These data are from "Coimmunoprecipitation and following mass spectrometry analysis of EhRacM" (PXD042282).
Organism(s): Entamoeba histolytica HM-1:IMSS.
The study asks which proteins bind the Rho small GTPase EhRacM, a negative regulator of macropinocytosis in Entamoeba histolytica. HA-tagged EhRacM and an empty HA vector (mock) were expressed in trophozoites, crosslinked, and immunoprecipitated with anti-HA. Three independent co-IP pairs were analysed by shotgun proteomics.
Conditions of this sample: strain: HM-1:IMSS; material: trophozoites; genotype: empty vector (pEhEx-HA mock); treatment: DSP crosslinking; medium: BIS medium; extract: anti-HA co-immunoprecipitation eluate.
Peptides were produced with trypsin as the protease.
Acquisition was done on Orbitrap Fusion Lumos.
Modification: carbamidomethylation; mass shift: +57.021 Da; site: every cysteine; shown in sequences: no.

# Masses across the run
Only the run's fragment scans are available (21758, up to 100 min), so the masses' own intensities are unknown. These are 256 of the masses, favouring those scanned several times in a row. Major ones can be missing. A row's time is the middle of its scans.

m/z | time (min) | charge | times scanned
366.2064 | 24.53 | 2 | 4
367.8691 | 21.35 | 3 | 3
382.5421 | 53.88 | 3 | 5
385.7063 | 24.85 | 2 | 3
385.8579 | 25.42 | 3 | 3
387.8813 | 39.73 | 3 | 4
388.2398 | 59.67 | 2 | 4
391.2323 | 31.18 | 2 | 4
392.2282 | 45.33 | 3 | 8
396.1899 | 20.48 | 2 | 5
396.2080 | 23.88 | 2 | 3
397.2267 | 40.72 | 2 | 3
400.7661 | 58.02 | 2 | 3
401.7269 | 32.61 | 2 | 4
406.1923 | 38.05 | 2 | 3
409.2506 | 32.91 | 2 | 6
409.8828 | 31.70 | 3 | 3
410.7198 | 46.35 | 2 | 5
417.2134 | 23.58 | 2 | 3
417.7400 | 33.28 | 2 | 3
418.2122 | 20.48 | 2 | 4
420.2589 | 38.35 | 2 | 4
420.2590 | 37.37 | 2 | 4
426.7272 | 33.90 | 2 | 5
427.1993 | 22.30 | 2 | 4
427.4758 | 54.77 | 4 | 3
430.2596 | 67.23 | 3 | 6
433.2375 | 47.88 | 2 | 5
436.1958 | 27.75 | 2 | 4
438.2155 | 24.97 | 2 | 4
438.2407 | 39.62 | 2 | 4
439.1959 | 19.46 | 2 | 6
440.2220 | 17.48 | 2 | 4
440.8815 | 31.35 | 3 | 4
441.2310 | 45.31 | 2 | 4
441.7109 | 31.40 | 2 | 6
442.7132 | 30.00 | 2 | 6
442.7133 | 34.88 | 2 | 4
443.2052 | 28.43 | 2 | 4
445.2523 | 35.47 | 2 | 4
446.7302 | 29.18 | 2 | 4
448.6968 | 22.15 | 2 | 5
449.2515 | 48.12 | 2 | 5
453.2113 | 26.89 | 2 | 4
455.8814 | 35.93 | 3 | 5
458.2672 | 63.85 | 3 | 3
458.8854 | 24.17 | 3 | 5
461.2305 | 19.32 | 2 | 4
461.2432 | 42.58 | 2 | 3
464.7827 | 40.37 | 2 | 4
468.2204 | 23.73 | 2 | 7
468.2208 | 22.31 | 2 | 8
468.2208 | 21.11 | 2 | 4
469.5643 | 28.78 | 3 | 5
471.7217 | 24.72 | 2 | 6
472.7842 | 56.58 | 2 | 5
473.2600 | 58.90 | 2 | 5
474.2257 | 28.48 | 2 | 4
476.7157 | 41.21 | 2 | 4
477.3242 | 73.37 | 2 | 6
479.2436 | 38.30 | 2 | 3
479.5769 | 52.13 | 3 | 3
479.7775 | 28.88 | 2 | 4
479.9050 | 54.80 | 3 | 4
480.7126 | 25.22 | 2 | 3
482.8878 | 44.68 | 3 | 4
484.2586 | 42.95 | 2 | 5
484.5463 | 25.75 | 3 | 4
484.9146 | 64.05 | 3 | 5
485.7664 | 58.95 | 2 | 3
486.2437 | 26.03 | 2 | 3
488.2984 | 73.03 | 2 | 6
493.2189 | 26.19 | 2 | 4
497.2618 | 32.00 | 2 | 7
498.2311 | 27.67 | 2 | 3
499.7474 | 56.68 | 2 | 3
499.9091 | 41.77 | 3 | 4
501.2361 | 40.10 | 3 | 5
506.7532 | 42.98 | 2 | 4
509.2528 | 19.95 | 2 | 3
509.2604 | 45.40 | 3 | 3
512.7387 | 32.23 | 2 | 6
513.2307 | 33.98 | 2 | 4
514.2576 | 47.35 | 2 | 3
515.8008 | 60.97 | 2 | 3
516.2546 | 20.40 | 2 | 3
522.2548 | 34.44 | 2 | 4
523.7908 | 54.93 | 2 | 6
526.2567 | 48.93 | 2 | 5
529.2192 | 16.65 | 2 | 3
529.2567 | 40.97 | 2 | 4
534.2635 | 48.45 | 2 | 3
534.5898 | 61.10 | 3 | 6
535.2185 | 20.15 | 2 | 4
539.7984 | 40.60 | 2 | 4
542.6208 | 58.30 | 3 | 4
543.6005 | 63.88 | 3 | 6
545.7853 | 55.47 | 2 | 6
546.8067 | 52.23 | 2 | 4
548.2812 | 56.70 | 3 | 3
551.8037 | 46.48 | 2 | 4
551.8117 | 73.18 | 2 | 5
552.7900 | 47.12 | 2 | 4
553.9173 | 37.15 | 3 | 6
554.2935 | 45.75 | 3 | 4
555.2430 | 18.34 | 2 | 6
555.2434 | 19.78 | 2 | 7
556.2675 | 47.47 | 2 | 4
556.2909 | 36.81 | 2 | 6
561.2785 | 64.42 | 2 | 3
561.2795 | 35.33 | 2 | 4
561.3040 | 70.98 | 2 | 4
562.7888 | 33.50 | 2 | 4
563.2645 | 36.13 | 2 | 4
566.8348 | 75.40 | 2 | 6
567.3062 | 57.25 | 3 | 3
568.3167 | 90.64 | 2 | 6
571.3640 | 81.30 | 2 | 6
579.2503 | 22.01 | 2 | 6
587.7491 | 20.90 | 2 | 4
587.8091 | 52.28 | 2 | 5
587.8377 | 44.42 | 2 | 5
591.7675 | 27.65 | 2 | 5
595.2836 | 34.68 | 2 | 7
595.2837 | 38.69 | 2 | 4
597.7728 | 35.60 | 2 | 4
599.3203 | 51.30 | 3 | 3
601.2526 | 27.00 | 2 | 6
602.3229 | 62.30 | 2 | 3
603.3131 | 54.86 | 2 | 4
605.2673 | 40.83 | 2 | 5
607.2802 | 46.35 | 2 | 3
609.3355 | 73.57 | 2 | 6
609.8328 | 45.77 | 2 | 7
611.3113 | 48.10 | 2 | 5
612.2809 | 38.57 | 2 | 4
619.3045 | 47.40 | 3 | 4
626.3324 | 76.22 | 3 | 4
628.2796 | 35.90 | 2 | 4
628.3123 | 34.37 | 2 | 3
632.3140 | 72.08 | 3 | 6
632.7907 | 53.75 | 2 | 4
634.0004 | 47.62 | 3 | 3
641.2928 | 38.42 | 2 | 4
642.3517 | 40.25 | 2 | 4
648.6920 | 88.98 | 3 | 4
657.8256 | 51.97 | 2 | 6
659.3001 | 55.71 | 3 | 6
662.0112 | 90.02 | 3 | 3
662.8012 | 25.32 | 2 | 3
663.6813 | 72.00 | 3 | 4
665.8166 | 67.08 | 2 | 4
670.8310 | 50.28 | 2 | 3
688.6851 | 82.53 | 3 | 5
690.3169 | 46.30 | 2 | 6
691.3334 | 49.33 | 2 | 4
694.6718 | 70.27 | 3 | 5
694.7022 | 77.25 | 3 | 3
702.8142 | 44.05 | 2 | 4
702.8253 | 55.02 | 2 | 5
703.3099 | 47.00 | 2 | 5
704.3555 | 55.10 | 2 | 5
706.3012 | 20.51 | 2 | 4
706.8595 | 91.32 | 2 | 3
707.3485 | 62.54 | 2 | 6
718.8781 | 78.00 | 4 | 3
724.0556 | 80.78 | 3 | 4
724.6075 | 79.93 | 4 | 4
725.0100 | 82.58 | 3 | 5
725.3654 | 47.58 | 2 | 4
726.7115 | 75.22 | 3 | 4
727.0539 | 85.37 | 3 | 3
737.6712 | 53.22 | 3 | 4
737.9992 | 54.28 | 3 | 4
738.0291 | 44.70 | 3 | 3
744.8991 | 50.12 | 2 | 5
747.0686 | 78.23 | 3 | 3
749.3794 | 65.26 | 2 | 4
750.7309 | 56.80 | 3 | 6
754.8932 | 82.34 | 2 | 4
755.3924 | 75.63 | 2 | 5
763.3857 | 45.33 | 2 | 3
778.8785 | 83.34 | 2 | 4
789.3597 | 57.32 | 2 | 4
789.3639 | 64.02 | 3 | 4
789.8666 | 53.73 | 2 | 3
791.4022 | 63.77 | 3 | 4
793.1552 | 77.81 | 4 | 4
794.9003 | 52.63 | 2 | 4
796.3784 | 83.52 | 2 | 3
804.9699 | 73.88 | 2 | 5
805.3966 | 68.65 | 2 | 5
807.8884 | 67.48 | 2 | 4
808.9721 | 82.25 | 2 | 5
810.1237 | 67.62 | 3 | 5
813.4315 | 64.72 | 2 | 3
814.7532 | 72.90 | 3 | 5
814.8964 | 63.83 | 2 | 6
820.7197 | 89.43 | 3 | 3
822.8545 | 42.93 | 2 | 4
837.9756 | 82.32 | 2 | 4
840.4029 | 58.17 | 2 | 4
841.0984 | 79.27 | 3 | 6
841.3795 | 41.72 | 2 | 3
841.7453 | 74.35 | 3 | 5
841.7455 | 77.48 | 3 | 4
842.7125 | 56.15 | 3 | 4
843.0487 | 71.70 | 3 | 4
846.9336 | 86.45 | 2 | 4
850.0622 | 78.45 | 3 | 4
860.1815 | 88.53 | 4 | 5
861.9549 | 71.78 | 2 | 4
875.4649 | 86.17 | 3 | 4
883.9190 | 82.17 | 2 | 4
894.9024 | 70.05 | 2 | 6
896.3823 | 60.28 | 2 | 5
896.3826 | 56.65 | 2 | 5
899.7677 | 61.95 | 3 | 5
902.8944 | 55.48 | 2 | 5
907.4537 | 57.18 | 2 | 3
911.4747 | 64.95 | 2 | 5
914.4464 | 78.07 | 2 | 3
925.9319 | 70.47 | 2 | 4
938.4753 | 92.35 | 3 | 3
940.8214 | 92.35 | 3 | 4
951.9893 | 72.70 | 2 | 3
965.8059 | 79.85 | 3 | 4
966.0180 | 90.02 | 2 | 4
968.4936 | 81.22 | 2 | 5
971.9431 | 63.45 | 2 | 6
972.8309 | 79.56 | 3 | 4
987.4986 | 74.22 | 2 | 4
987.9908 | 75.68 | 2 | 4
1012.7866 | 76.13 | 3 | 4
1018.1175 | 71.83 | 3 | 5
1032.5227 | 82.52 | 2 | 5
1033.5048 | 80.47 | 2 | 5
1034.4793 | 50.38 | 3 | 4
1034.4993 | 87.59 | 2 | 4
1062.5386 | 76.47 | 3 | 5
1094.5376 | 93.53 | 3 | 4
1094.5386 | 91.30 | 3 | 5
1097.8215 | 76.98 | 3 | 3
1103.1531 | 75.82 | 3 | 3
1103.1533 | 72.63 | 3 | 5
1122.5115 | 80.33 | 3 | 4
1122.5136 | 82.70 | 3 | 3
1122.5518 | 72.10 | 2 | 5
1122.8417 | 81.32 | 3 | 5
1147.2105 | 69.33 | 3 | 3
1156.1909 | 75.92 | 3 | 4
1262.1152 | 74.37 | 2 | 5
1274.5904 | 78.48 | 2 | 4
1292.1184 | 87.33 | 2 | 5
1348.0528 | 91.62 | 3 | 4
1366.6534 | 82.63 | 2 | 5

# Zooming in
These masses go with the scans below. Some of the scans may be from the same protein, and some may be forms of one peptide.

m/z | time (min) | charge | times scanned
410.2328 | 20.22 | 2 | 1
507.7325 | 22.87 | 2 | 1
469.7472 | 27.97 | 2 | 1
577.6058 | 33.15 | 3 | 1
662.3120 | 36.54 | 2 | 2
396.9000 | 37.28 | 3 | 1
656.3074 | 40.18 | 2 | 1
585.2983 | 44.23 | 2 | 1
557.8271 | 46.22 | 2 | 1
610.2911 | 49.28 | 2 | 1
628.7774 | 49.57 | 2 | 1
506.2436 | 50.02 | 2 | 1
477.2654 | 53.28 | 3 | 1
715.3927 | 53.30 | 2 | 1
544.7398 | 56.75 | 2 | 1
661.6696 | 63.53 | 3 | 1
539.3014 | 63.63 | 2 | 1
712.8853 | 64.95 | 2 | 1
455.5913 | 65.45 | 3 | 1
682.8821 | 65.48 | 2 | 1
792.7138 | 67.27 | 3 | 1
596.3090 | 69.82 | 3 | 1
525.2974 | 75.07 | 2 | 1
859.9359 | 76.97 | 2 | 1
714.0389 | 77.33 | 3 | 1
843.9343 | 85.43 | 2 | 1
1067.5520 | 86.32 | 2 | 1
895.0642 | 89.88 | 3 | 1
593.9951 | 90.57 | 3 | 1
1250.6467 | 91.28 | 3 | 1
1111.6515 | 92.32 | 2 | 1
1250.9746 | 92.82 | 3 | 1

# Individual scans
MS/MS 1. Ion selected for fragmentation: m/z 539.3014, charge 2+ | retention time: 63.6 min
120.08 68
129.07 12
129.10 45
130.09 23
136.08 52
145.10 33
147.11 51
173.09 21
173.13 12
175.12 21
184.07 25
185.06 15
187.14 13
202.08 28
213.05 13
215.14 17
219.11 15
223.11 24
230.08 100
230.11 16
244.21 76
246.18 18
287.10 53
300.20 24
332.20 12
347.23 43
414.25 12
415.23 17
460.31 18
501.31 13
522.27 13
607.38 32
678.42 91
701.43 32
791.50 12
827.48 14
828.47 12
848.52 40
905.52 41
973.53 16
Peak annotations:
ion	m/z
y1	147.11
y2	246.18
y7	848.52
b2	230.08
y1-H2O	129.10
y1-NH3	130.09
b2-NH3	213.05
a2	202.08
Imm-Y	136.08
Best hit: NDPTIKYVK (0.60)
From: Chromo domain-containing protein (EHI_051770, C4LY72), if the peptide is right

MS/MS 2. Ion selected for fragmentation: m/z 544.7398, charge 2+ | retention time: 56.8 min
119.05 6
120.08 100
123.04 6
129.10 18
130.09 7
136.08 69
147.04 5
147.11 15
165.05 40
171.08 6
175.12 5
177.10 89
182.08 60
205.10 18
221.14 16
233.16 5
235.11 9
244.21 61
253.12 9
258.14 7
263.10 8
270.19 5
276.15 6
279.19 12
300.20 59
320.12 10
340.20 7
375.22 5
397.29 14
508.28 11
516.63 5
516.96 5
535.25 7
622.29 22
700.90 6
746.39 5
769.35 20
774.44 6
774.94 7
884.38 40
Peak annotations:
ion	m/z
y1	147.11
y2	276.15
y3	375.22
y4	535.25
y5	622.29
y6	769.35
y7	884.38
b2	205.10
b3	320.12
y1-H2O	129.10
y1-NH3	130.09
y2-H2O	258.14
a2	177.10
FS internal	235.11
FD internal	263.10
Imm-F	120.08
Best hit: GFDFSCVEK (0.99)
From: non-specific serine/threonine protein kinase (EHI_068600, B1N2K6)

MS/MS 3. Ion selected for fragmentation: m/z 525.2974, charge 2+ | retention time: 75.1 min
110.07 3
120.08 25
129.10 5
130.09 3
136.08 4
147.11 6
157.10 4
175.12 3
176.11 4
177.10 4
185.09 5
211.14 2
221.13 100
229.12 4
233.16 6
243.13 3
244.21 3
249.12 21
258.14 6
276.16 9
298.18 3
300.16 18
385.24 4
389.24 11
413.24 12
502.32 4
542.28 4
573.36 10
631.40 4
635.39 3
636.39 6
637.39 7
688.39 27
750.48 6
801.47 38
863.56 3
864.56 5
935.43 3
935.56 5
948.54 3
Peak annotations:
ion	m/z
y1	147.11
y2	276.16
y3	389.24
y4	502.32
y5	573.36
y6	688.39
y7	801.47
y8	948.54
b2	249.12
y1-H2O	129.10
y1-NH3	130.09
y2-H2O	258.14
a2	221.13
ID internal	229.12
LE internal	243.13
IDA internal	300.16
IDAL internal	413.24
Imm-F	120.08
Best hit: TFIDALLEK (0.99)
From: non-specific serine/threonine protein kinase (EHI_044470, B1N2G7)

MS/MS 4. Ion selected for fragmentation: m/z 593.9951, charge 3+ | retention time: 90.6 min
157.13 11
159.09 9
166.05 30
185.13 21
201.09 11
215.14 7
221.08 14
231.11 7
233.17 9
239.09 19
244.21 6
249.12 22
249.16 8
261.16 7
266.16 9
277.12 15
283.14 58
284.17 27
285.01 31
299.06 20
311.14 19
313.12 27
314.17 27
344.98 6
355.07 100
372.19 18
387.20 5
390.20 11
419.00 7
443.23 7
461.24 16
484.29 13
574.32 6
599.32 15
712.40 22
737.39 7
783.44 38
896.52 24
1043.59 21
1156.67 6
Peak annotations:
ion	m/z
y2	284.17
y4	484.29
y5	599.32
y6	712.40
y7	783.44
y8	896.52
y9	1043.59
y10	1156.67
b2	311.14
b6	737.39
y2-H2O	266.16
a2	283.14
IAE internal	314.17
ELF-H2O internal	372.19
ELF internal	390.20
AELF internal	461.24
Best hit: FYIAELFLAIDSIHK (0.99)
From: non-specific serine/threonine protein kinase (EHI_068600, B1N2K6)

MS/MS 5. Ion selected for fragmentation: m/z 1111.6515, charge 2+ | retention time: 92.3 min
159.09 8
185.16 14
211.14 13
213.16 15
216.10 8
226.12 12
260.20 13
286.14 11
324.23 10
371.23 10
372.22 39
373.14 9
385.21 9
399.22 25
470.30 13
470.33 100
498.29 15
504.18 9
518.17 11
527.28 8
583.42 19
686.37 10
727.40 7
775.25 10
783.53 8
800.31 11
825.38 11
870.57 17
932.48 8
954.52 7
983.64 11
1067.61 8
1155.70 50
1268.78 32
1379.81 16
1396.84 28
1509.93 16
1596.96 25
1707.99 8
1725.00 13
Peak annotations:
ion	m/z
y2	260.20
y4	470.33
y5	583.42
y7	783.53
y8	870.57
y9	983.64
y11	1155.70
y12	1268.78
y13	1396.84
y14	1509.93
y15	1596.96
y16	1725.00
b2	213.16
b4	399.22
b5	498.29
b9	954.52
b10	1067.61
y13-NH3	1379.81
y16-NH3	1707.99
a2	185.16
a4	371.23
a5	470.30
LP internal	211.14
QS internal	216.10
EGV internal	286.14
LLP internal	324.23
Best hit: VLEGVQSLQLGDISSLLPLLK (0.99)
From: Proteasome regulatory subunit, putative (EHI_200220, C4M7M7)

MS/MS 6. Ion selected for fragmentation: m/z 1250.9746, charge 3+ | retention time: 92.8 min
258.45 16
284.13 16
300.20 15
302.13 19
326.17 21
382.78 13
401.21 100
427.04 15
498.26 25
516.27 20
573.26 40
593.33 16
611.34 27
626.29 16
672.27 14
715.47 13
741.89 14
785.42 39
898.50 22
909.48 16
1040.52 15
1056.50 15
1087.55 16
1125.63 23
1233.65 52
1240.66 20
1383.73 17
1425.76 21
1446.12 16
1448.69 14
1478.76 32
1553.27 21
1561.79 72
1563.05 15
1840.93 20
Peak annotations:
ion	m/z
y3	401.21
y5	573.26
y7	785.42
y8	898.50
y10	1125.63
y11	1240.66
y17	1840.93
y29++	1561.79
b5	516.27
y29-NH3++	1553.27
b3-H2O	326.17
b5-H2O	498.26
b6-H2O	611.34
PAN[+0.9840] internal	284.13
TEA internal	302.13
Best hit: LTEATLPAN[+0.9840]GNTIYHLSITAEDLADNIILVGDPER (0.75); or LTEATLPANGN[+0.9840]TIYHLSITAEDLADNIILVGDPER (0.15)
From: Purine nucleoside phosphorylase, putative (EHI_048740, C4M2Y7)

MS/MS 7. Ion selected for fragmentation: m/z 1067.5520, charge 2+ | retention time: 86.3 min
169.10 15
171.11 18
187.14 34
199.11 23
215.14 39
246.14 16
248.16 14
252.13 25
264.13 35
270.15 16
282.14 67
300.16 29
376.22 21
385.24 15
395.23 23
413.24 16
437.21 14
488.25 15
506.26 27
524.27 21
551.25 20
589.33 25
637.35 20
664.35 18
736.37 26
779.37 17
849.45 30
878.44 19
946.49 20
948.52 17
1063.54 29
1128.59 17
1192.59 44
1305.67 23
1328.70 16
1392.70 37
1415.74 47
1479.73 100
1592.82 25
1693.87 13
Peak annotations:
ion	m/z
y2	248.16
y3	376.22
y5	589.33
y6	736.37
y7	849.45
y8	948.52
y9	1063.54
y10	1192.59
y11	1305.67
y12	1392.70
y13	1479.73
y14	1592.82
y15	1693.87
y17++	946.49
y10-CH4SO	1128.59
y12-CH4SO	1328.70
y13-CH4SO	1415.74
b5-H2O	524.27
b6-H2O	637.35
a2	215.14
PT-CO internal	171.11
PT internal	199.11
PTT-H2O internal	282.14
PTT internal	300.16
LPTT internal	413.24
Best hit: ELPTTISSLEDVLM[+15.9949]NVQTK (0.99)
From: Purine nucleoside phosphorylase, putative (EHI_048740, C4M2Y7)

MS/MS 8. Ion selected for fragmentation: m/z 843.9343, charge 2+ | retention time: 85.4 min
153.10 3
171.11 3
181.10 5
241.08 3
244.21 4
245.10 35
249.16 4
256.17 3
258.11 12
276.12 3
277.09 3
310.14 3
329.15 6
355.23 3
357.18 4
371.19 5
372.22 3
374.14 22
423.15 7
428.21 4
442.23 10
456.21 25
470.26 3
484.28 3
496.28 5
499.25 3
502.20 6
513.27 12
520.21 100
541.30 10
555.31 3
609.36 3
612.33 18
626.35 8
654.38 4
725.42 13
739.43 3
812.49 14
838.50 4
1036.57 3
Peak annotations:
ion	m/z
y2	276.12
y3	423.15
y4	520.21
b2	171.11
b4	357.18
b5	428.21
b6	541.30
b7	612.33
b8	725.42
b9	838.50
y2-H2O	258.11
y4-CH4SO	456.21
y4-H2O	502.20
b2-H2O	153.10
b11-H2O	1036.57
PM[+15.9949] internal	245.10
ALA internal	256.17
M[+15.9949]E internal	277.09
AADA internal	329.15
ADAL internal	371.19
PM[+15.9949]E internal	374.14
Best hit: VAADALAILDTIPM[+15.9949]EQ (0.99)
From: Purine nucleoside phosphorylase, putative (EHI_048740, C4M2Y7)

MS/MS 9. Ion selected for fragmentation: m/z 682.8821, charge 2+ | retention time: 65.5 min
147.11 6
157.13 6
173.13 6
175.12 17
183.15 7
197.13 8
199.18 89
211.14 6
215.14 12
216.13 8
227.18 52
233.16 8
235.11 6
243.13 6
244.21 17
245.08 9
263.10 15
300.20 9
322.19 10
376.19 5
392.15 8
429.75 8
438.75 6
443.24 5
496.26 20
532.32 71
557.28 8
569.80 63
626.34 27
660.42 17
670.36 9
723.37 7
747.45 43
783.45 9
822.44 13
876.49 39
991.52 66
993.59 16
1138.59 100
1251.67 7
Peak annotations:
ion	m/z
y1	175.12
y2	322.19
y4	532.32
y5	660.42
y6	747.45
y7	876.49
y7++	438.75
y8	991.52
y8++	496.26
y9	1138.59
y9++	569.80
y10	1251.67
y10++	626.34
b2	227.18
y7-H2O++	429.75
a2	199.18
PI-CO internal	183.15
PI internal	211.14
SK internal	216.13
FD-CO internal	235.11
DE internal	245.08
FD internal	263.10
LFD internal	376.19
FDE internal	392.15
Best hit: LLFDESKPIFR (0.99)
From: Purine nucleoside phosphorylase, putative (EHI_048740, C4M2Y7)

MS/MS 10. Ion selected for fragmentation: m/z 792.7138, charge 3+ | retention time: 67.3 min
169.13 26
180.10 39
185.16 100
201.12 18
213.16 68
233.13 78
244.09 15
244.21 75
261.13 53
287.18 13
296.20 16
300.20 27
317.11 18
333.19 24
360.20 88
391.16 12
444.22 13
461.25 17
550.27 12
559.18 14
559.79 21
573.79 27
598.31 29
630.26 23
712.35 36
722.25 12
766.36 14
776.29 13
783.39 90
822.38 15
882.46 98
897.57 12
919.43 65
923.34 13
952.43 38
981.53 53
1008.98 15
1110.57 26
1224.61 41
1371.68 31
Peak annotations:
ion	m/z
y2	333.19
y3	461.25
y4	598.31
y5	712.35
y6	783.39
y7	882.46
y8	981.53
y9	1110.57
y10	1224.61
y11	1371.68
y16++	952.43
y17++	1008.98
b2	213.16
b3	360.20
y3-NH3	444.22
y6-NH3	766.36
b3-CH4SO	296.20
a2	185.16
IS internal	201.12
LM[+15.9949]-CO internal	233.13
NE internal	244.09
LM[+15.9949] internal	261.13
SND internal	317.11
EFN internal	391.16
Best hit: VLM[+15.9949]ISNDSEFNEVVANHQWK (0.99)
From: Proteasome regulatory subunit, putative (EHI_200220, C4M7M7)

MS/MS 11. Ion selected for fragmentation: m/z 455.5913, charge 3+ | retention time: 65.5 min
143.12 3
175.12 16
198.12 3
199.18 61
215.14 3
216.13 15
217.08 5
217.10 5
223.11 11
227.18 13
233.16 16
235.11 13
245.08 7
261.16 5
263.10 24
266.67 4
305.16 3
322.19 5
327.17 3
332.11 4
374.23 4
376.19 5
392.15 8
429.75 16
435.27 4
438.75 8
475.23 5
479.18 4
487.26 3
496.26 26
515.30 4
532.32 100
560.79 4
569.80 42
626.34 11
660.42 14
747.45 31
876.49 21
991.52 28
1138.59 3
The same neutral mass as scan 9, in a different charge state and at about the same time. The peaks in common include scan 9's y6, y7, y7++, y8, y8++, y9, y9++ and y10++.
Peak annotations:
ion	m/z
y1	175.12
y2	322.19
y3	435.27
y4	532.32
y4++	266.67
y5	660.42
y6	747.45
y6++	374.23
y7	876.49
y7++	438.75
y8	991.52
y8++	496.26
y9	1138.59
y9++	569.80
y10++	626.34
b2	227.18
y2-NH3	305.16
y4-NH3	515.30
y7-H2O++	429.75
y8-H2O++	487.26
y9-H2O++	560.79
a2	199.18
SK-H2O internal	198.12
SK internal	216.13
ES internal	217.08
LF-CO internal	233.16
FD-CO internal	235.11
DE internal	245.08
LF internal	261.16
FD internal	263.10
DES internal	332.11
LFD internal	376.19
FDE internal	392.15
FDES internal	479.18
Best hit: LLFDESKPIFR (0.99)
From: Purine nucleoside phosphorylase, putative (EHI_048740, C4M2Y7)

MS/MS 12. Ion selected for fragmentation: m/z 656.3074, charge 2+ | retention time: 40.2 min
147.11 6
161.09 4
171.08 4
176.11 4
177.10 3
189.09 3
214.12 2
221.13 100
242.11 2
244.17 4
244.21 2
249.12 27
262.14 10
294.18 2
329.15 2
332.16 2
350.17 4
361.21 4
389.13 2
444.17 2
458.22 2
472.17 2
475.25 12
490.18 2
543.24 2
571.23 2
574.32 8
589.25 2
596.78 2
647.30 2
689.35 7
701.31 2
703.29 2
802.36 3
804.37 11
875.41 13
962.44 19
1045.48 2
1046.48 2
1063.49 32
Peak annotations:
ion	m/z
y1	147.11
y2	262.14
y3	361.21
y4	475.25
y5	574.32
y6	689.35
y7	804.37
y8	875.41
y9	962.44
y10	1063.49
b2	249.12
b3	350.17
y4-NH3	458.22
y10-H2O	1045.48
y11-H2O++	596.78
b3-H2O	332.16
a2	221.13
p-H2O++	647.30
TS-CO internal	161.09
TS-H2O internal	171.08
TS internal	189.09
VN internal	214.12
DVN internal	329.15
SADD internal	389.13
DDVN internal	444.17
y10-H2O isotope	1046.48
Best hit: TFTSADDVNVDK (0.99)
From: Purine nucleoside phosphorylase, putative (EHI_048740, C4M2Y7)

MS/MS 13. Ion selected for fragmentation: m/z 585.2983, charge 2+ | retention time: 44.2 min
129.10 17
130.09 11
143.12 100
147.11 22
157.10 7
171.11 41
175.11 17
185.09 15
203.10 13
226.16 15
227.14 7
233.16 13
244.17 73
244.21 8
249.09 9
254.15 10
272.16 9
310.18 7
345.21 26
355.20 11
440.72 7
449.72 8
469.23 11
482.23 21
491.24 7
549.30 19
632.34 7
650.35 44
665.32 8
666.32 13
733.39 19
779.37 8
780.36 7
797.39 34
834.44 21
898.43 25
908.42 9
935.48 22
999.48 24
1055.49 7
Peak annotations:
ion	m/z
y1	147.11
y2	244.17
y3	345.21
y5	549.30
y6	650.35
y7	797.39
y8	898.43
y8++	449.72
y9	999.48
b2	171.11
b3	272.16
y1-H2O	129.10
y1-NH3	130.09
y2-H2O	226.16
y2-NH3	227.14
y6-H2O	632.34
y7-CH4SO	733.39
y7-H2O	779.37
y7-NH3	780.36
y8-CH4SO	834.44
y8-H2O++	440.72
y9-CH4SO	935.48
y9-H2O++	491.24
b3-H2O	254.15
b4-H2O	355.20
b9-H2O	908.42
a2	143.12
TT-CO internal	175.11
TT-H2O internal	185.09
TT internal	203.10
TM[+15.9949] internal	249.09
Best hit: GLTTM[+15.9949]TGFTPK (0.99)
From: Purine nucleoside phosphorylase, putative (EHI_048740, C4M2Y7)

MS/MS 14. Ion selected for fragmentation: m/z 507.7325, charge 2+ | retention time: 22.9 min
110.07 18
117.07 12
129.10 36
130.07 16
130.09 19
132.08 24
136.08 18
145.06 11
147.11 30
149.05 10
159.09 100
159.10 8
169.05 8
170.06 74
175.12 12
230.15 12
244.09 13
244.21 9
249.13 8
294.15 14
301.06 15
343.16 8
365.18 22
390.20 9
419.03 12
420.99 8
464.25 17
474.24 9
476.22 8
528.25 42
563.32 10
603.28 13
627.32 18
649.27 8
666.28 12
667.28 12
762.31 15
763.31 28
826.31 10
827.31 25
Peak annotations:
ion	m/z
y1	147.11
y2	294.15
y3	365.18
y4	528.25
y5	627.32
b2	145.06
y1-H2O	129.10
y1-NH3	130.09
y2-CH4SO	230.15
y4-CH4SO	464.25
y5-CH4SO	563.32
a2	117.07
NEV internal	343.16
Imm-Y	136.08
Best hit: GSNEVYAM[+15.9949]K (0.99)
From: non-specific serine/threonine protein kinase (EHI_068600, B1N2K6)

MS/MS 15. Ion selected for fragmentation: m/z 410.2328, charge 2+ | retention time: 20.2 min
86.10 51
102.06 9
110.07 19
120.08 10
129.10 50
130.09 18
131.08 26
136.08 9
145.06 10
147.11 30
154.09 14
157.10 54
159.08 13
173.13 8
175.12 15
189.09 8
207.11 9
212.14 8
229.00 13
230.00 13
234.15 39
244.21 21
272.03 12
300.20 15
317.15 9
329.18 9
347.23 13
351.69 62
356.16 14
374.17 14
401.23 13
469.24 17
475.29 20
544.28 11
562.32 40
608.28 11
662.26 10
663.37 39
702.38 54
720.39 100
Peak annotations:
ion	m/z
y1	147.11
y2	234.15
y3	347.23
y5	475.29
y6	562.32
y7	663.37
y8	720.39
b2	157.10
y1-NH3	130.09
y8-H2O	702.38
y8-H2O++	351.69
a2	129.10
p-H2O++	401.23
GT-CO internal	131.08
SG internal	145.06
GT internal	159.08
TS internal	189.09
TSGA internal	317.15
SGAI internal	329.18
Imm-L/I	86.10
Best hit: VGTSGAISK (0.99)
From: Purine nucleoside phosphorylase, putative (EHI_048740, C4M2Y7)

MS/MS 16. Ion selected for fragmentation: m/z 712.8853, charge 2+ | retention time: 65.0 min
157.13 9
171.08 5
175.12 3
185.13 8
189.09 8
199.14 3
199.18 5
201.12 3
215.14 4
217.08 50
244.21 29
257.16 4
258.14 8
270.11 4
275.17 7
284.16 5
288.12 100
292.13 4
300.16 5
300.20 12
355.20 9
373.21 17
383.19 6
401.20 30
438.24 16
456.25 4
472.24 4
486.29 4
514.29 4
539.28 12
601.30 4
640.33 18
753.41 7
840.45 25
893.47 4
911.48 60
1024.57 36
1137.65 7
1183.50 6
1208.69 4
Peak annotations:
ion	m/z
y2	275.17
y3	438.24
y4	539.28
y5	640.33
y6	753.41
y7	840.45
y8	911.48
y8++	456.25
y9	1024.57
y10	1137.65
y11	1208.69
b2	217.08
b3	288.12
b4	401.20
b5	514.29
y2-H2O	257.16
y2-NH3	258.14
y8-H2O	893.47
b3-H2O	270.11
b4-H2O	383.19
a2	189.09
a4	373.21
a5	486.29
AL-CO internal	157.13
AL internal	185.13
SI internal	201.12
IT internal	215.14
YQ internal	292.13
DAL internal	300.16
Best hit: TDALIASITTYQK (0.99)
From: Uncharacterized protein (EHI_068500, C4LU41)

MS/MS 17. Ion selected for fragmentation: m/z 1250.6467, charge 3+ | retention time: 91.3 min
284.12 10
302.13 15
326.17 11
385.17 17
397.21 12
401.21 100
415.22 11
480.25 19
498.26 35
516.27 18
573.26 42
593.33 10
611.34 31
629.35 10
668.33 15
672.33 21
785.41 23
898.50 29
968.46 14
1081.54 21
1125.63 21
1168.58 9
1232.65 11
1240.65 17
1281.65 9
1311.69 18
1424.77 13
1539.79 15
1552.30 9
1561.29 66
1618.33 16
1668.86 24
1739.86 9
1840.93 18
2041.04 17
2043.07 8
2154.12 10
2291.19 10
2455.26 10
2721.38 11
Peak annotations:
ion	m/z
y3	401.21
y5	573.26
y6	672.33
y7	785.41
y8	898.50
y10	1125.63
y11	1240.65
y12	1311.69
y13	1424.77
y14	1539.79
y15	1668.86
y17	1840.93
y19	2041.04
y20	2154.12
y21	2291.19
y29++	1561.29
b4	415.22
b5	516.27
b6	629.35
y29-H2O++	1552.30
b3-H2O	326.17
b4-H2O	397.21
b5-H2O	498.26
b6-H2O	611.34
TEA-H2O internal	284.12
TEA internal	302.13
Best hit: LTEATLPANGNTIYHLSITAEDLADNIILVGDPER (0.99)
From: Purine nucleoside phosphorylase, putative (EHI_048740, C4M2Y7)

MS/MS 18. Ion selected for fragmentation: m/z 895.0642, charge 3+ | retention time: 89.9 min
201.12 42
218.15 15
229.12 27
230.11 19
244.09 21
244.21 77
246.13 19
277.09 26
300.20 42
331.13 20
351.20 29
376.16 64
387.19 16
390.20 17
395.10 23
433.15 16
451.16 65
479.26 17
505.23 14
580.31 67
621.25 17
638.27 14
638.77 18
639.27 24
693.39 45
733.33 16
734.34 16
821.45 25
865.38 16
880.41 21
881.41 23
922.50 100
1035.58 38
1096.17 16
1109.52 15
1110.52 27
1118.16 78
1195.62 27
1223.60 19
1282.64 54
Peak annotations:
ion	m/z
y3	351.20
y4	479.26
y5	580.31
y6	693.39
y7	821.45
y8	922.50
y9	1035.58
y10	1195.62
y11	1282.64
b2	229.12
b3	376.16
b7	865.38
a2	201.12
TQ internal	230.11
EN internal	244.09
EM[+15.9949] internal	277.09
Best hit: DLM[+15.9949]VENFEM[+15.9949]EMSCITQITQGFK (0.55); or DLM[+15.9949]VENFEMEM[+15.9949]SCITQITQGFK (0.45)
The site of the modification is ambiguous.
From: Purine nucleoside phosphorylase, putative (EHI_048740, C4M2Y7)

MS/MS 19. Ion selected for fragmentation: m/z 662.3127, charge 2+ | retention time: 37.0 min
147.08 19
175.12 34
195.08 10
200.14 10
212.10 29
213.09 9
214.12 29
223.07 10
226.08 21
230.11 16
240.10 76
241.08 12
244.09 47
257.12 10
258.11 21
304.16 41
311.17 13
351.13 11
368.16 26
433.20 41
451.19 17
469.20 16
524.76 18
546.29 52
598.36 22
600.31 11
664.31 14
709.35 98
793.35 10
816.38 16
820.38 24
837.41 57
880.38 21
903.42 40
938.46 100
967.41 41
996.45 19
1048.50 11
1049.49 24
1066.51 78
Peak annotations:
ion	m/z
y1	175.12
y2	304.16
y3	433.20
y4	546.29
y5	709.35
y6	837.41
y7	938.46
y8	1066.51
b2	258.11
y6-NH3	820.38
y8-H2O	1048.50
y8-NH3	1049.49
y8-H2O++	524.76
b2-H2O	240.10
b2-NH3	241.08
b3-H2O	368.16
b4-H2O	469.20
a2	230.11
QQ internal	257.12
Best hit: EQQTQYLEER (0.99)
From: non-specific serine/threonine protein kinase (EHI_068600, B1N2K6)
Likely also present: ENISSEAM[+15.9949]EAAR (2+, m/z 662.30): b2 244.09, y6 664.31, y7 793.35, y8 880.38, y9 967.41

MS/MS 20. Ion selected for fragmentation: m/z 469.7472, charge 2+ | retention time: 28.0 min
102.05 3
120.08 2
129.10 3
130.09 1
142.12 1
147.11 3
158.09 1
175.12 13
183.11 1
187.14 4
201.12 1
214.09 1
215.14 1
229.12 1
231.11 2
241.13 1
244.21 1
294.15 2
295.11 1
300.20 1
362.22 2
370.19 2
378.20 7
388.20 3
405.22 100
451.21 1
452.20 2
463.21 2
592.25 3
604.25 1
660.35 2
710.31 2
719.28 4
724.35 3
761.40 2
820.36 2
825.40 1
Peak annotations:
ion	m/z
y1	147.11
y2	294.15
y6	724.35
y7	825.40
b2	215.14
y1-H2O	129.10
y1-NH3	130.09
y6-CH4SO	660.35
y7-CH4SO	761.40
a2	187.14
Best hit: LTDTTIM[+15.9949]K (0.90)
From: non-specific serine/threonine protein kinase (EHI_044470, B1N2G7)

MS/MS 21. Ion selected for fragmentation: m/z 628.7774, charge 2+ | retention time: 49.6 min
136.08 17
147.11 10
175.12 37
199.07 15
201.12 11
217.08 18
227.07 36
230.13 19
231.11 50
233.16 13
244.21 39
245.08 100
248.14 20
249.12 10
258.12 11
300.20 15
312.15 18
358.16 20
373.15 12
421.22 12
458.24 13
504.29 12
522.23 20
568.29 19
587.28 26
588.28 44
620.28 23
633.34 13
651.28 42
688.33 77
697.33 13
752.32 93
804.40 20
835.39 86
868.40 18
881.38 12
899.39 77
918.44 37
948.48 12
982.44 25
Peak annotations:
ion	m/z
y1	175.12
y4	522.23
y5	651.28
y6	752.32
y7	899.39
b2	245.08
b3	358.16
y4-CH4SO	458.24
y5-CH4SO	587.28
y6-CH4SO	688.33
y7-CH4SO	835.39
y7-H2O	881.38
y8-CH4SO	948.48
b2-H2O	227.07
a2	217.08
Best hit: EDIFTEEM[+15.9949]AR (0.99)
From: non-specific serine/threonine protein kinase (EHI_068600, B1N2K6)
Likely also present: QFNGNEFM[+15.9949]VR (2+, m/z 629.29): y3 421.22, y4 568.29, y5 697.33, y7 868.40, y8 982.44

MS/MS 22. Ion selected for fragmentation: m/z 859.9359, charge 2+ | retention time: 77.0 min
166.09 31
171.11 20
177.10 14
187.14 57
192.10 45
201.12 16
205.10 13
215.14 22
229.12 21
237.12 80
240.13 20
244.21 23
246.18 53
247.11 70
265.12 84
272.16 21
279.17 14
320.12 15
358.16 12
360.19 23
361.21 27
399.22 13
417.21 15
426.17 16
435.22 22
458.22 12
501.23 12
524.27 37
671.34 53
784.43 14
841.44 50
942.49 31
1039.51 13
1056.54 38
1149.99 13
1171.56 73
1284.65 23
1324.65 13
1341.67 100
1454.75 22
Peak annotations:
ion	m/z
y2	246.18
y3	361.21
y4	524.27
y5	671.34
y6	784.43
y7	841.44
y8	942.49
y9	1056.54
y10	1171.56
y11	1284.65
y12	1341.67
y13	1454.75
b2	265.12
b4	435.22
y9-NH3	1039.51
y12-NH3	1324.65
b2-H2O	247.11
b3-H2O	360.19
b4-H2O	417.21
a2	237.12
IG internal	171.11
TI-CO internal	187.14
LD-CO internal	201.12
TI internal	215.14
LD internal	229.12
TIG internal	272.16
IGLD internal	399.22
FYD internal	426.17
Best hit: YTIGLDNTGLFYDVK (0.99)
From: Purine nucleoside phosphorylase, putative (EHI_048740, C4M2Y7)

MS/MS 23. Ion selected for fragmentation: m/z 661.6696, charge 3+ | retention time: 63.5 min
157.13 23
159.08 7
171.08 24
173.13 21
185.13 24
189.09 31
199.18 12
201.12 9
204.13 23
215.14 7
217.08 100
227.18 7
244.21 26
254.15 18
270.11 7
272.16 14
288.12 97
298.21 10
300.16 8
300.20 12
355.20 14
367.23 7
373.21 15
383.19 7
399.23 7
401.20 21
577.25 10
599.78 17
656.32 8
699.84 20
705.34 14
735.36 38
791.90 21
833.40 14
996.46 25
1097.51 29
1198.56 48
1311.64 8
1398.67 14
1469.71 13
Relative to scan 16, the neutral mass is about 558.23 Da heavier. Recurring here: scan 16's b2, b3 and b4. Shifted by that mass: scan 16's y2 to 833.40 (y7 here), y3 to 996.46 (y8 here), y4 to 1097.51 (y9 here), y5 to 1198.56 (y10 here), y6 to 1311.64 (y11 here).
Peak annotations:
ion	m/z
y2	204.13
y5	577.25
y6	705.34
y7	833.40
y8	996.46
y9	1097.51
y10	1198.56
y10++	599.78
y11	1311.64
y11++	656.32
y12	1398.67
y12++	699.84
y13	1469.71
y13++	735.36
y14++	791.90
b2	217.08
b3	288.12
b4	401.20
b3-H2O	270.11
b4-H2O	383.19
a2	189.09
a4	373.21
AL-CO internal	157.13
AS internal	159.08
SI-CO internal	173.13
AL internal	185.13
LI-CO internal	199.18
SI internal	201.12
IT internal	215.14
LI internal	227.18
IAS-H2O internal	254.15
IAS internal	272.16
ALI internal	298.21
DAL internal	300.16
Best hit: TDALIASITTYQKDEEGK (0.99)
From: Uncharacterized protein (EHI_068500, C4LU41)

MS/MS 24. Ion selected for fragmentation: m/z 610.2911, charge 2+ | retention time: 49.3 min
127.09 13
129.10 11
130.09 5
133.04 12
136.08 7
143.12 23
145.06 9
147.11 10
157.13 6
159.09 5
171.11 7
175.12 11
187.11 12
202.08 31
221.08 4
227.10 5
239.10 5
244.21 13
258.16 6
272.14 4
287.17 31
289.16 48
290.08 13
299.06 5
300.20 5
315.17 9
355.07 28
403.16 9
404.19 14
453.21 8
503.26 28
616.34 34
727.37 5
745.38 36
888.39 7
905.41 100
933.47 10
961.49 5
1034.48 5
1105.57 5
Peak annotations:
ion	m/z
y1	175.12
y2	289.16
y3	404.19
y4	503.26
y5	616.34
y6	745.38
y7	905.41
y7++	453.21
b2	145.06
b3	202.08
b4	315.17
y2-NH3	272.14
y6-H2O	727.37
y7-NH3	888.39
a4	287.17
GI-CO internal	143.12
GI internal	171.11
CE internal	290.08
ICE internal	403.16
Imm-C(cam)	133.04
Best hit: SGGICEIVDNR (0.99)
From: Purine nucleoside phosphorylase, putative (EHI_048740, C4M2Y7)

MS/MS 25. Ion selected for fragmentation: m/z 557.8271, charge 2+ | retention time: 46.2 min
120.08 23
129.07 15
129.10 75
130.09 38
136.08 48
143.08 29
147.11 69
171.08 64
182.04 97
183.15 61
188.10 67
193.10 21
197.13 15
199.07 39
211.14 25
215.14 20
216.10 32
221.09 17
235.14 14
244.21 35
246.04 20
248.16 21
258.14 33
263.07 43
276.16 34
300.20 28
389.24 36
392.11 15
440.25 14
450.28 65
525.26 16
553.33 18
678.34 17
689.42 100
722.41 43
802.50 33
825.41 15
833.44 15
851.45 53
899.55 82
Peak annotations:
ion	m/z
y1	147.11
y2	248.16
y7	689.42
y8	802.50
y9	899.55
y9++	450.28
b2	216.10
y1-H2O	129.10
y1-NH3	130.09
b2-NH3	199.07
a2	188.10
PIGTA internal	440.25
PIGTAI internal	553.33
Best hit: NTPIGTAIVTK (0.99)
From: Purine nucleoside phosphorylase, putative (EHI_048740, C4M2Y7)
Likely also present: DM[+15.9949]EYGIIEK (2+, m/z 557.26): b2 263.07, y2 276.16, y3 389.24, b3 392.11, y6 722.41, y7 851.45

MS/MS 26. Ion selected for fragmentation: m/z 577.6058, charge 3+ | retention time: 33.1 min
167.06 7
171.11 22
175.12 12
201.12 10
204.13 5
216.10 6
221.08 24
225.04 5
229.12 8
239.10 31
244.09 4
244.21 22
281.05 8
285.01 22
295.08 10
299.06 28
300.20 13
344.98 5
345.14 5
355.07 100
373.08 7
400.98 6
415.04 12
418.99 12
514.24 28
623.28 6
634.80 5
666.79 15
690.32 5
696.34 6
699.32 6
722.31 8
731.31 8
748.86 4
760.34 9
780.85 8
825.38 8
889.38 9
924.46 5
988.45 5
Peak annotations:
ion	m/z
y1	175.12
y5	623.28
y6	760.34
y7	889.38
y8	988.45
y11++	666.79
y12++	731.31
y13++	780.85
b2	171.11
y6-CH4SO	696.34
y7-CH4SO	825.38
y8-CH4SO	924.46
y11-CH4SO++	634.80
y12-CH4SO++	699.32
y12-H2O++	722.31
y13-CH4SO++	748.86
ETN internal	345.14
Best hit: AVVETNEVEHTM[+15.9949]AER (0.99)
From: non-specific serine/threonine protein kinase (EHI_044470, B1N2G7)

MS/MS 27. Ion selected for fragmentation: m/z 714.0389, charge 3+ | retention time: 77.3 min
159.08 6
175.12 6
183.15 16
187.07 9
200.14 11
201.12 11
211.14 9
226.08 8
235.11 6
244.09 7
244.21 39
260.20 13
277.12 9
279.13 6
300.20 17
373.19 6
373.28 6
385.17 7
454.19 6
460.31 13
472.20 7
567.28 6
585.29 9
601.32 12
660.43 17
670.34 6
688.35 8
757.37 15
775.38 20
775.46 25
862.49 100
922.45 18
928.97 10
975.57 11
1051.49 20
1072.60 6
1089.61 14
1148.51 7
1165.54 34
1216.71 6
Peak annotations:
ion	m/z
y2	260.20
y3	373.28
y4	460.31
y6	660.43
y7	775.46
y8	862.49
y9	975.57
y10	1089.61
b5	601.32
b6	688.35
b7	775.38
b8	922.45
b9	1051.49
b10	1165.54
y10-NH3	1072.60
b6-H2O	670.34
b7-H2O	757.37
b10-NH3	1148.51
LS internal	201.12
EN-H2O internal	226.08
SF internal	235.11
EN internal	244.09
FE internal	277.12
Best hit: KEETLSSFENISDSLSLIK (0.99)
From: Proteasome regulatory subunit, putative (EHI_200220, C4M7M7)

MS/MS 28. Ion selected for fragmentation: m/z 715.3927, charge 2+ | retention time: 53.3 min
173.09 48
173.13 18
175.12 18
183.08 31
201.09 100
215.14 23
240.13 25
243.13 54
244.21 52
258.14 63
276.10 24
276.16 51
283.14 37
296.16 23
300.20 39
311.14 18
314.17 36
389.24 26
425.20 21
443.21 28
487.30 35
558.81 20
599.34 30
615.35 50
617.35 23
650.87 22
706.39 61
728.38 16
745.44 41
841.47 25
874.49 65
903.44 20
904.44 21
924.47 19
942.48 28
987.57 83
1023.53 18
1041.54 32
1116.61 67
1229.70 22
Peak annotations:
ion	m/z
y2	276.16
y3	389.24
y5	617.35
y6	745.44
y7	874.49
y8	987.57
y9	1116.61
y9++	558.81
y10	1229.70
y10++	615.35
y11++	650.87
b2	201.09
b3	314.17
b4	443.21
b8	942.48
b9	1041.54
y2-H2O	258.14
y5-H2O	599.34
b2-H2O	183.08
b3-H2O	296.16
b4-H2O	425.20
b8-H2O	924.47
b9-H2O	1023.53
a2	173.09
p-H2O++	706.39
LE-CO internal	215.14
LE internal	243.13
Best hit: EALELEKEVIEK (0.99)
From: Purine nucleoside phosphorylase, putative (EHI_048740, C4M2Y7)

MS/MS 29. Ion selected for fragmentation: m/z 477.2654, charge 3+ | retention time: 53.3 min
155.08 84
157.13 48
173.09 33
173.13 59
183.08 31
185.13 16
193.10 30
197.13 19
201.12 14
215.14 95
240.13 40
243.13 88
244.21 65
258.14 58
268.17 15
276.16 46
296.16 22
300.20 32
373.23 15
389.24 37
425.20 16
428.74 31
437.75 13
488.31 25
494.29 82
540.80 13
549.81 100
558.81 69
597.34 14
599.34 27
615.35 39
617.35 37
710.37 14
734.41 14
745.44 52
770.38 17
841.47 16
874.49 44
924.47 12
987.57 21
The same neutral mass as scan 28, in a different charge state and at about the same time. Recurring here: scan 28's y2, y3, y5, y6, y7, y8, y9++ and y10++.
Peak annotations:
ion	m/z
y2	276.16
y3	389.24
y4	488.31
y5	617.35
y6	745.44
y6++	373.23
y7	874.49
y7++	437.75
y8	987.57
y8++	494.29
y9++	558.81
y10++	615.35
y2-H2O	258.14
y5-H2O	599.34
y7-H2O++	428.74
y9-H2O++	549.81
b2-H2O	183.08
b3-H2O	296.16
b4-H2O	425.20
b8-H2O	924.47
a2	173.09
AL-CO internal	157.13
AL internal	185.13
LE-CO internal	215.14
LE internal	243.13
Best hit: EALELEKEVIEK (0.99)
From: Purine nucleoside phosphorylase, putative (EHI_048740, C4M2Y7)

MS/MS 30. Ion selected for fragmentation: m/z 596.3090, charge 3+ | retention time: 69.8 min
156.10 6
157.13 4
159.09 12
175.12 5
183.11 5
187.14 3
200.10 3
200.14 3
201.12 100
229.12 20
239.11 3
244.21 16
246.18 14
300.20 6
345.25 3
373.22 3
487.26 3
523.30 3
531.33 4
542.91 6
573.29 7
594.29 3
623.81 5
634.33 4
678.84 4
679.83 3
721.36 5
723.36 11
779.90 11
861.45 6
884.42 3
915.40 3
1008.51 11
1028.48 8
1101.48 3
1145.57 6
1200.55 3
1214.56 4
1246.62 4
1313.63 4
Peak annotations:
ion	m/z
y2	246.18
y3	345.25
y4	531.33
y7	861.45
y8	1008.51
y9	1145.57
y9++	573.29
y10	1246.62
y10++	623.81
y12++	723.36
y13++	779.90
b2	229.12
y11-H2O++	678.84
a2	201.12
AQ internal	200.10
TH internal	239.11
Imm-W	159.09
Best hit: DILAQTHFTNDWVVK (0.99)
From: non-specific serine/threonine protein kinase (EHI_068600, B1N2K6)

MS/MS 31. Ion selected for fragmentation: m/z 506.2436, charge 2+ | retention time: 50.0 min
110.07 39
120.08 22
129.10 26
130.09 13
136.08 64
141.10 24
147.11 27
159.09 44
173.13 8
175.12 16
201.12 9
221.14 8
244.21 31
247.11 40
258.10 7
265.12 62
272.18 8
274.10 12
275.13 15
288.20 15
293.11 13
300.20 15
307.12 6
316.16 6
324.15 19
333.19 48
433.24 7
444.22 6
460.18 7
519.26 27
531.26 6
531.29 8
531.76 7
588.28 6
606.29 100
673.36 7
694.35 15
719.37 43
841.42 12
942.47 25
Peak annotations:
ion	m/z
y1	147.11
y2	333.19
y4	519.26
y5	606.29
y6	719.37
b2	293.11
y1-H2O	129.10
y1-NH3	130.09
y2-NH3	316.16
y3-H2O	444.22
y5-H2O	588.28
a2	265.12
LS-CO internal	173.13
LS internal	201.12
SGE internal	274.10
SGEW internal	460.18
Imm-Y	136.08
Imm-W	159.09
Best hit: EYLSGEWK (0.99)
From: Uncharacterized protein (EHI_068500, C4LU41)

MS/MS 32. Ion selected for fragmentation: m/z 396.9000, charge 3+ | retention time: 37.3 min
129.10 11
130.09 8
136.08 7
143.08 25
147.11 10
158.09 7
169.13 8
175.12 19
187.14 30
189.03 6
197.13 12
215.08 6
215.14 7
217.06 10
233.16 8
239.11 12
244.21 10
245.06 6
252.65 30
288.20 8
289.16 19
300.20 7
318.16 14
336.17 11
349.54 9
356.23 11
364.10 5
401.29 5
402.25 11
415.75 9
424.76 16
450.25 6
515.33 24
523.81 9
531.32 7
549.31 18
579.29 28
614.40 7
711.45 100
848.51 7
Peak annotations:
ion	m/z
y1	175.12
y2	288.20
y3	401.29
y4	515.33
y5	614.40
y6	711.45
y6++	356.23
y7	848.51
y7++	424.76
y9++	523.81
y9+++	349.54
b2	143.08
y1-NH3	158.09
PV-CO internal	169.13
PV internal	197.13
TH internal	239.11
PTH-H2O internal	318.16
PTH internal	336.17
Best hit: AAPTHPVNIIR (0.99)
From: Purine nucleoside phosphorylase, putative (EHI_048740, C4M2Y7)

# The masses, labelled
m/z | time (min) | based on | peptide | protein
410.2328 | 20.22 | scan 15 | VGTSGAISK | Purine nucleoside phosphorylase, putative (C4M2Y7)
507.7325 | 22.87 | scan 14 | GSNEVYAM[+15.9949]K | non-specific serine/threonine protein kinase (B1N2K6)
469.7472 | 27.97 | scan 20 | LTDTTIM[+15.9949]K | non-specific serine/threonine protein kinase (B1N2G7)
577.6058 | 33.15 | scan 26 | AVVETNEVEHTM[+15.9949]AER | non-specific serine/threonine protein kinase (B1N2G7)
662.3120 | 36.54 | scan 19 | EQQTQYLEER | non-specific serine/threonine protein kinase (B1N2K6)
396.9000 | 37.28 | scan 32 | AAPTHPVNIIR | Purine nucleoside phosphorylase, putative (C4M2Y7)
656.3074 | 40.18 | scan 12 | TFTSADDVNVDK | Purine nucleoside phosphorylase, putative (C4M2Y7)
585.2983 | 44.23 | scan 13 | GLTTM[+15.9949]TGFTPK | Purine nucleoside phosphorylase, putative (C4M2Y7)
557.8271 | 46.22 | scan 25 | NTPIGTAIVTK | Purine nucleoside phosphorylase, putative (C4M2Y7)
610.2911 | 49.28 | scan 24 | SGGICEIVDNR | Purine nucleoside phosphorylase, putative (C4M2Y7)
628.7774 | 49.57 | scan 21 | EDIFTEEM[+15.9949]AR | non-specific serine/threonine protein kinase (B1N2K6)
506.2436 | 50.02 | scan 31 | EYLSGEWK | Uncharacterized protein (C4LU41)
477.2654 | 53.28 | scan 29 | EALELEKEVIEK | Purine nucleoside phosphorylase, putative (C4M2Y7)
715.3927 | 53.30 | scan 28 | EALELEKEVIEK | Purine nucleoside phosphorylase, putative (C4M2Y7)
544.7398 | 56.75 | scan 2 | GFDFSCVEK | non-specific serine/threonine protein kinase (B1N2K6)
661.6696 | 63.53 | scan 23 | TDALIASITTYQKDEEGK | Uncharacterized protein (C4LU41)
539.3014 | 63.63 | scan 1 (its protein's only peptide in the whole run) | NDPTIKYVK (uncertain) | Chromo domain-containing protein (C4LY72), if the peptide is right (rests on one peptide)
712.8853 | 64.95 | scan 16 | TDALIASITTYQK | Uncharacterized protein (C4LU41)
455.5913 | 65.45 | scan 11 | LLFDESKPIFR | Purine nucleoside phosphorylase, putative (C4M2Y7)
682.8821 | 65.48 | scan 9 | LLFDESKPIFR | Purine nucleoside phosphorylase, putative (C4M2Y7)
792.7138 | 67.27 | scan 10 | VLM[+15.9949]ISNDSEFNEVVANHQWK | Proteasome regulatory subunit, putative (C4M7M7)
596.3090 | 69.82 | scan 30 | DILAQTHFTNDWVVK | non-specific serine/threonine protein kinase (B1N2K6)
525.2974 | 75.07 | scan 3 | TFIDALLEK | non-specific serine/threonine protein kinase (B1N2G7)
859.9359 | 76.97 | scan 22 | YTIGLDNTGLFYDVK | Purine nucleoside phosphorylase, putative (C4M2Y7)
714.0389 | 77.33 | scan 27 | KEETLSSFENISDSLSLIK | Proteasome regulatory subunit, putative (C4M7M7)
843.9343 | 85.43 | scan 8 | VAADALAILDTIPM[+15.9949]EQ | Purine nucleoside phosphorylase, putative (C4M2Y7)
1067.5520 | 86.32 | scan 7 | ELPTTISSLEDVLM[+15.9949]NVQTK | Purine nucleoside phosphorylase, putative (C4M2Y7)
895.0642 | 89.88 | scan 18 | DLM[+15.9949]VENFEM[+15.9949]EMSCITQITQGFK (site uncertain) | Purine nucleoside phosphorylase, putative (C4M2Y7)
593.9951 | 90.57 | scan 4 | FYIAELFLAIDSIHK | non-specific serine/threonine protein kinase (B1N2K6)
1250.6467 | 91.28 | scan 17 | LTEATLPANGNTIYHLSITAEDLADNIILVGDPER | Purine nucleoside phosphorylase, putative (C4M2Y7)
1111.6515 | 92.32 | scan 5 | VLEGVQSLQLGDISSLLPLLK | Proteasome regulatory subunit, putative (C4M7M7)
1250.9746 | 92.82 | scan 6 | LTEATLPAN[+0.9840]GNTIYHLSITAEDLADNIILVGDPER (uncertain) | Purine nucleoside phosphorylase, putative (C4M2Y7)

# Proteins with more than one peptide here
- Scans 2, 4, 14, 19, 21 and 30: 6 peptides of non-specific serine/threonine protein kinase (EHI_068600, B1N2K6). These scans cover residues 25-34, 103-111, 132-146, 176-200 and 379-387 of its 467 residues.
- Scans 3, 20 and 26: 3 peptides of non-specific serine/threonine protein kinase (EHI_044470, B1N2G7). These scans cover residues 153-167, 346-354 and 360-367 of its 440 residues.
- Scans 5, 10 and 27: 3 peptides of Proteasome regulatory subunit, putative (EHI_200220, C4M7M7). These scans cover residues 64-84, 110-129 and 146-164 of its 170 residues.
- Scans 6, 7, 8, 9, 11, 12, 13, 15, 17, 18, 22, 24, 25, 28, 29 and 32: 13 peptides of Purine nucleoside phosphorylase, putative (EHI_048740, C4M2Y7). These scans cover residues 4-38, 45-55, 60-70, 108-153, 158-169, 232-272, 276-286, 290-301 and 305-320 of its 320 residues.
- Scans 16, 23 and 31: 3 peptides of Uncharacterized protein (EHI_068500, C4LU41). These scans cover residues 24-31 and 141-158 of its 213 residues.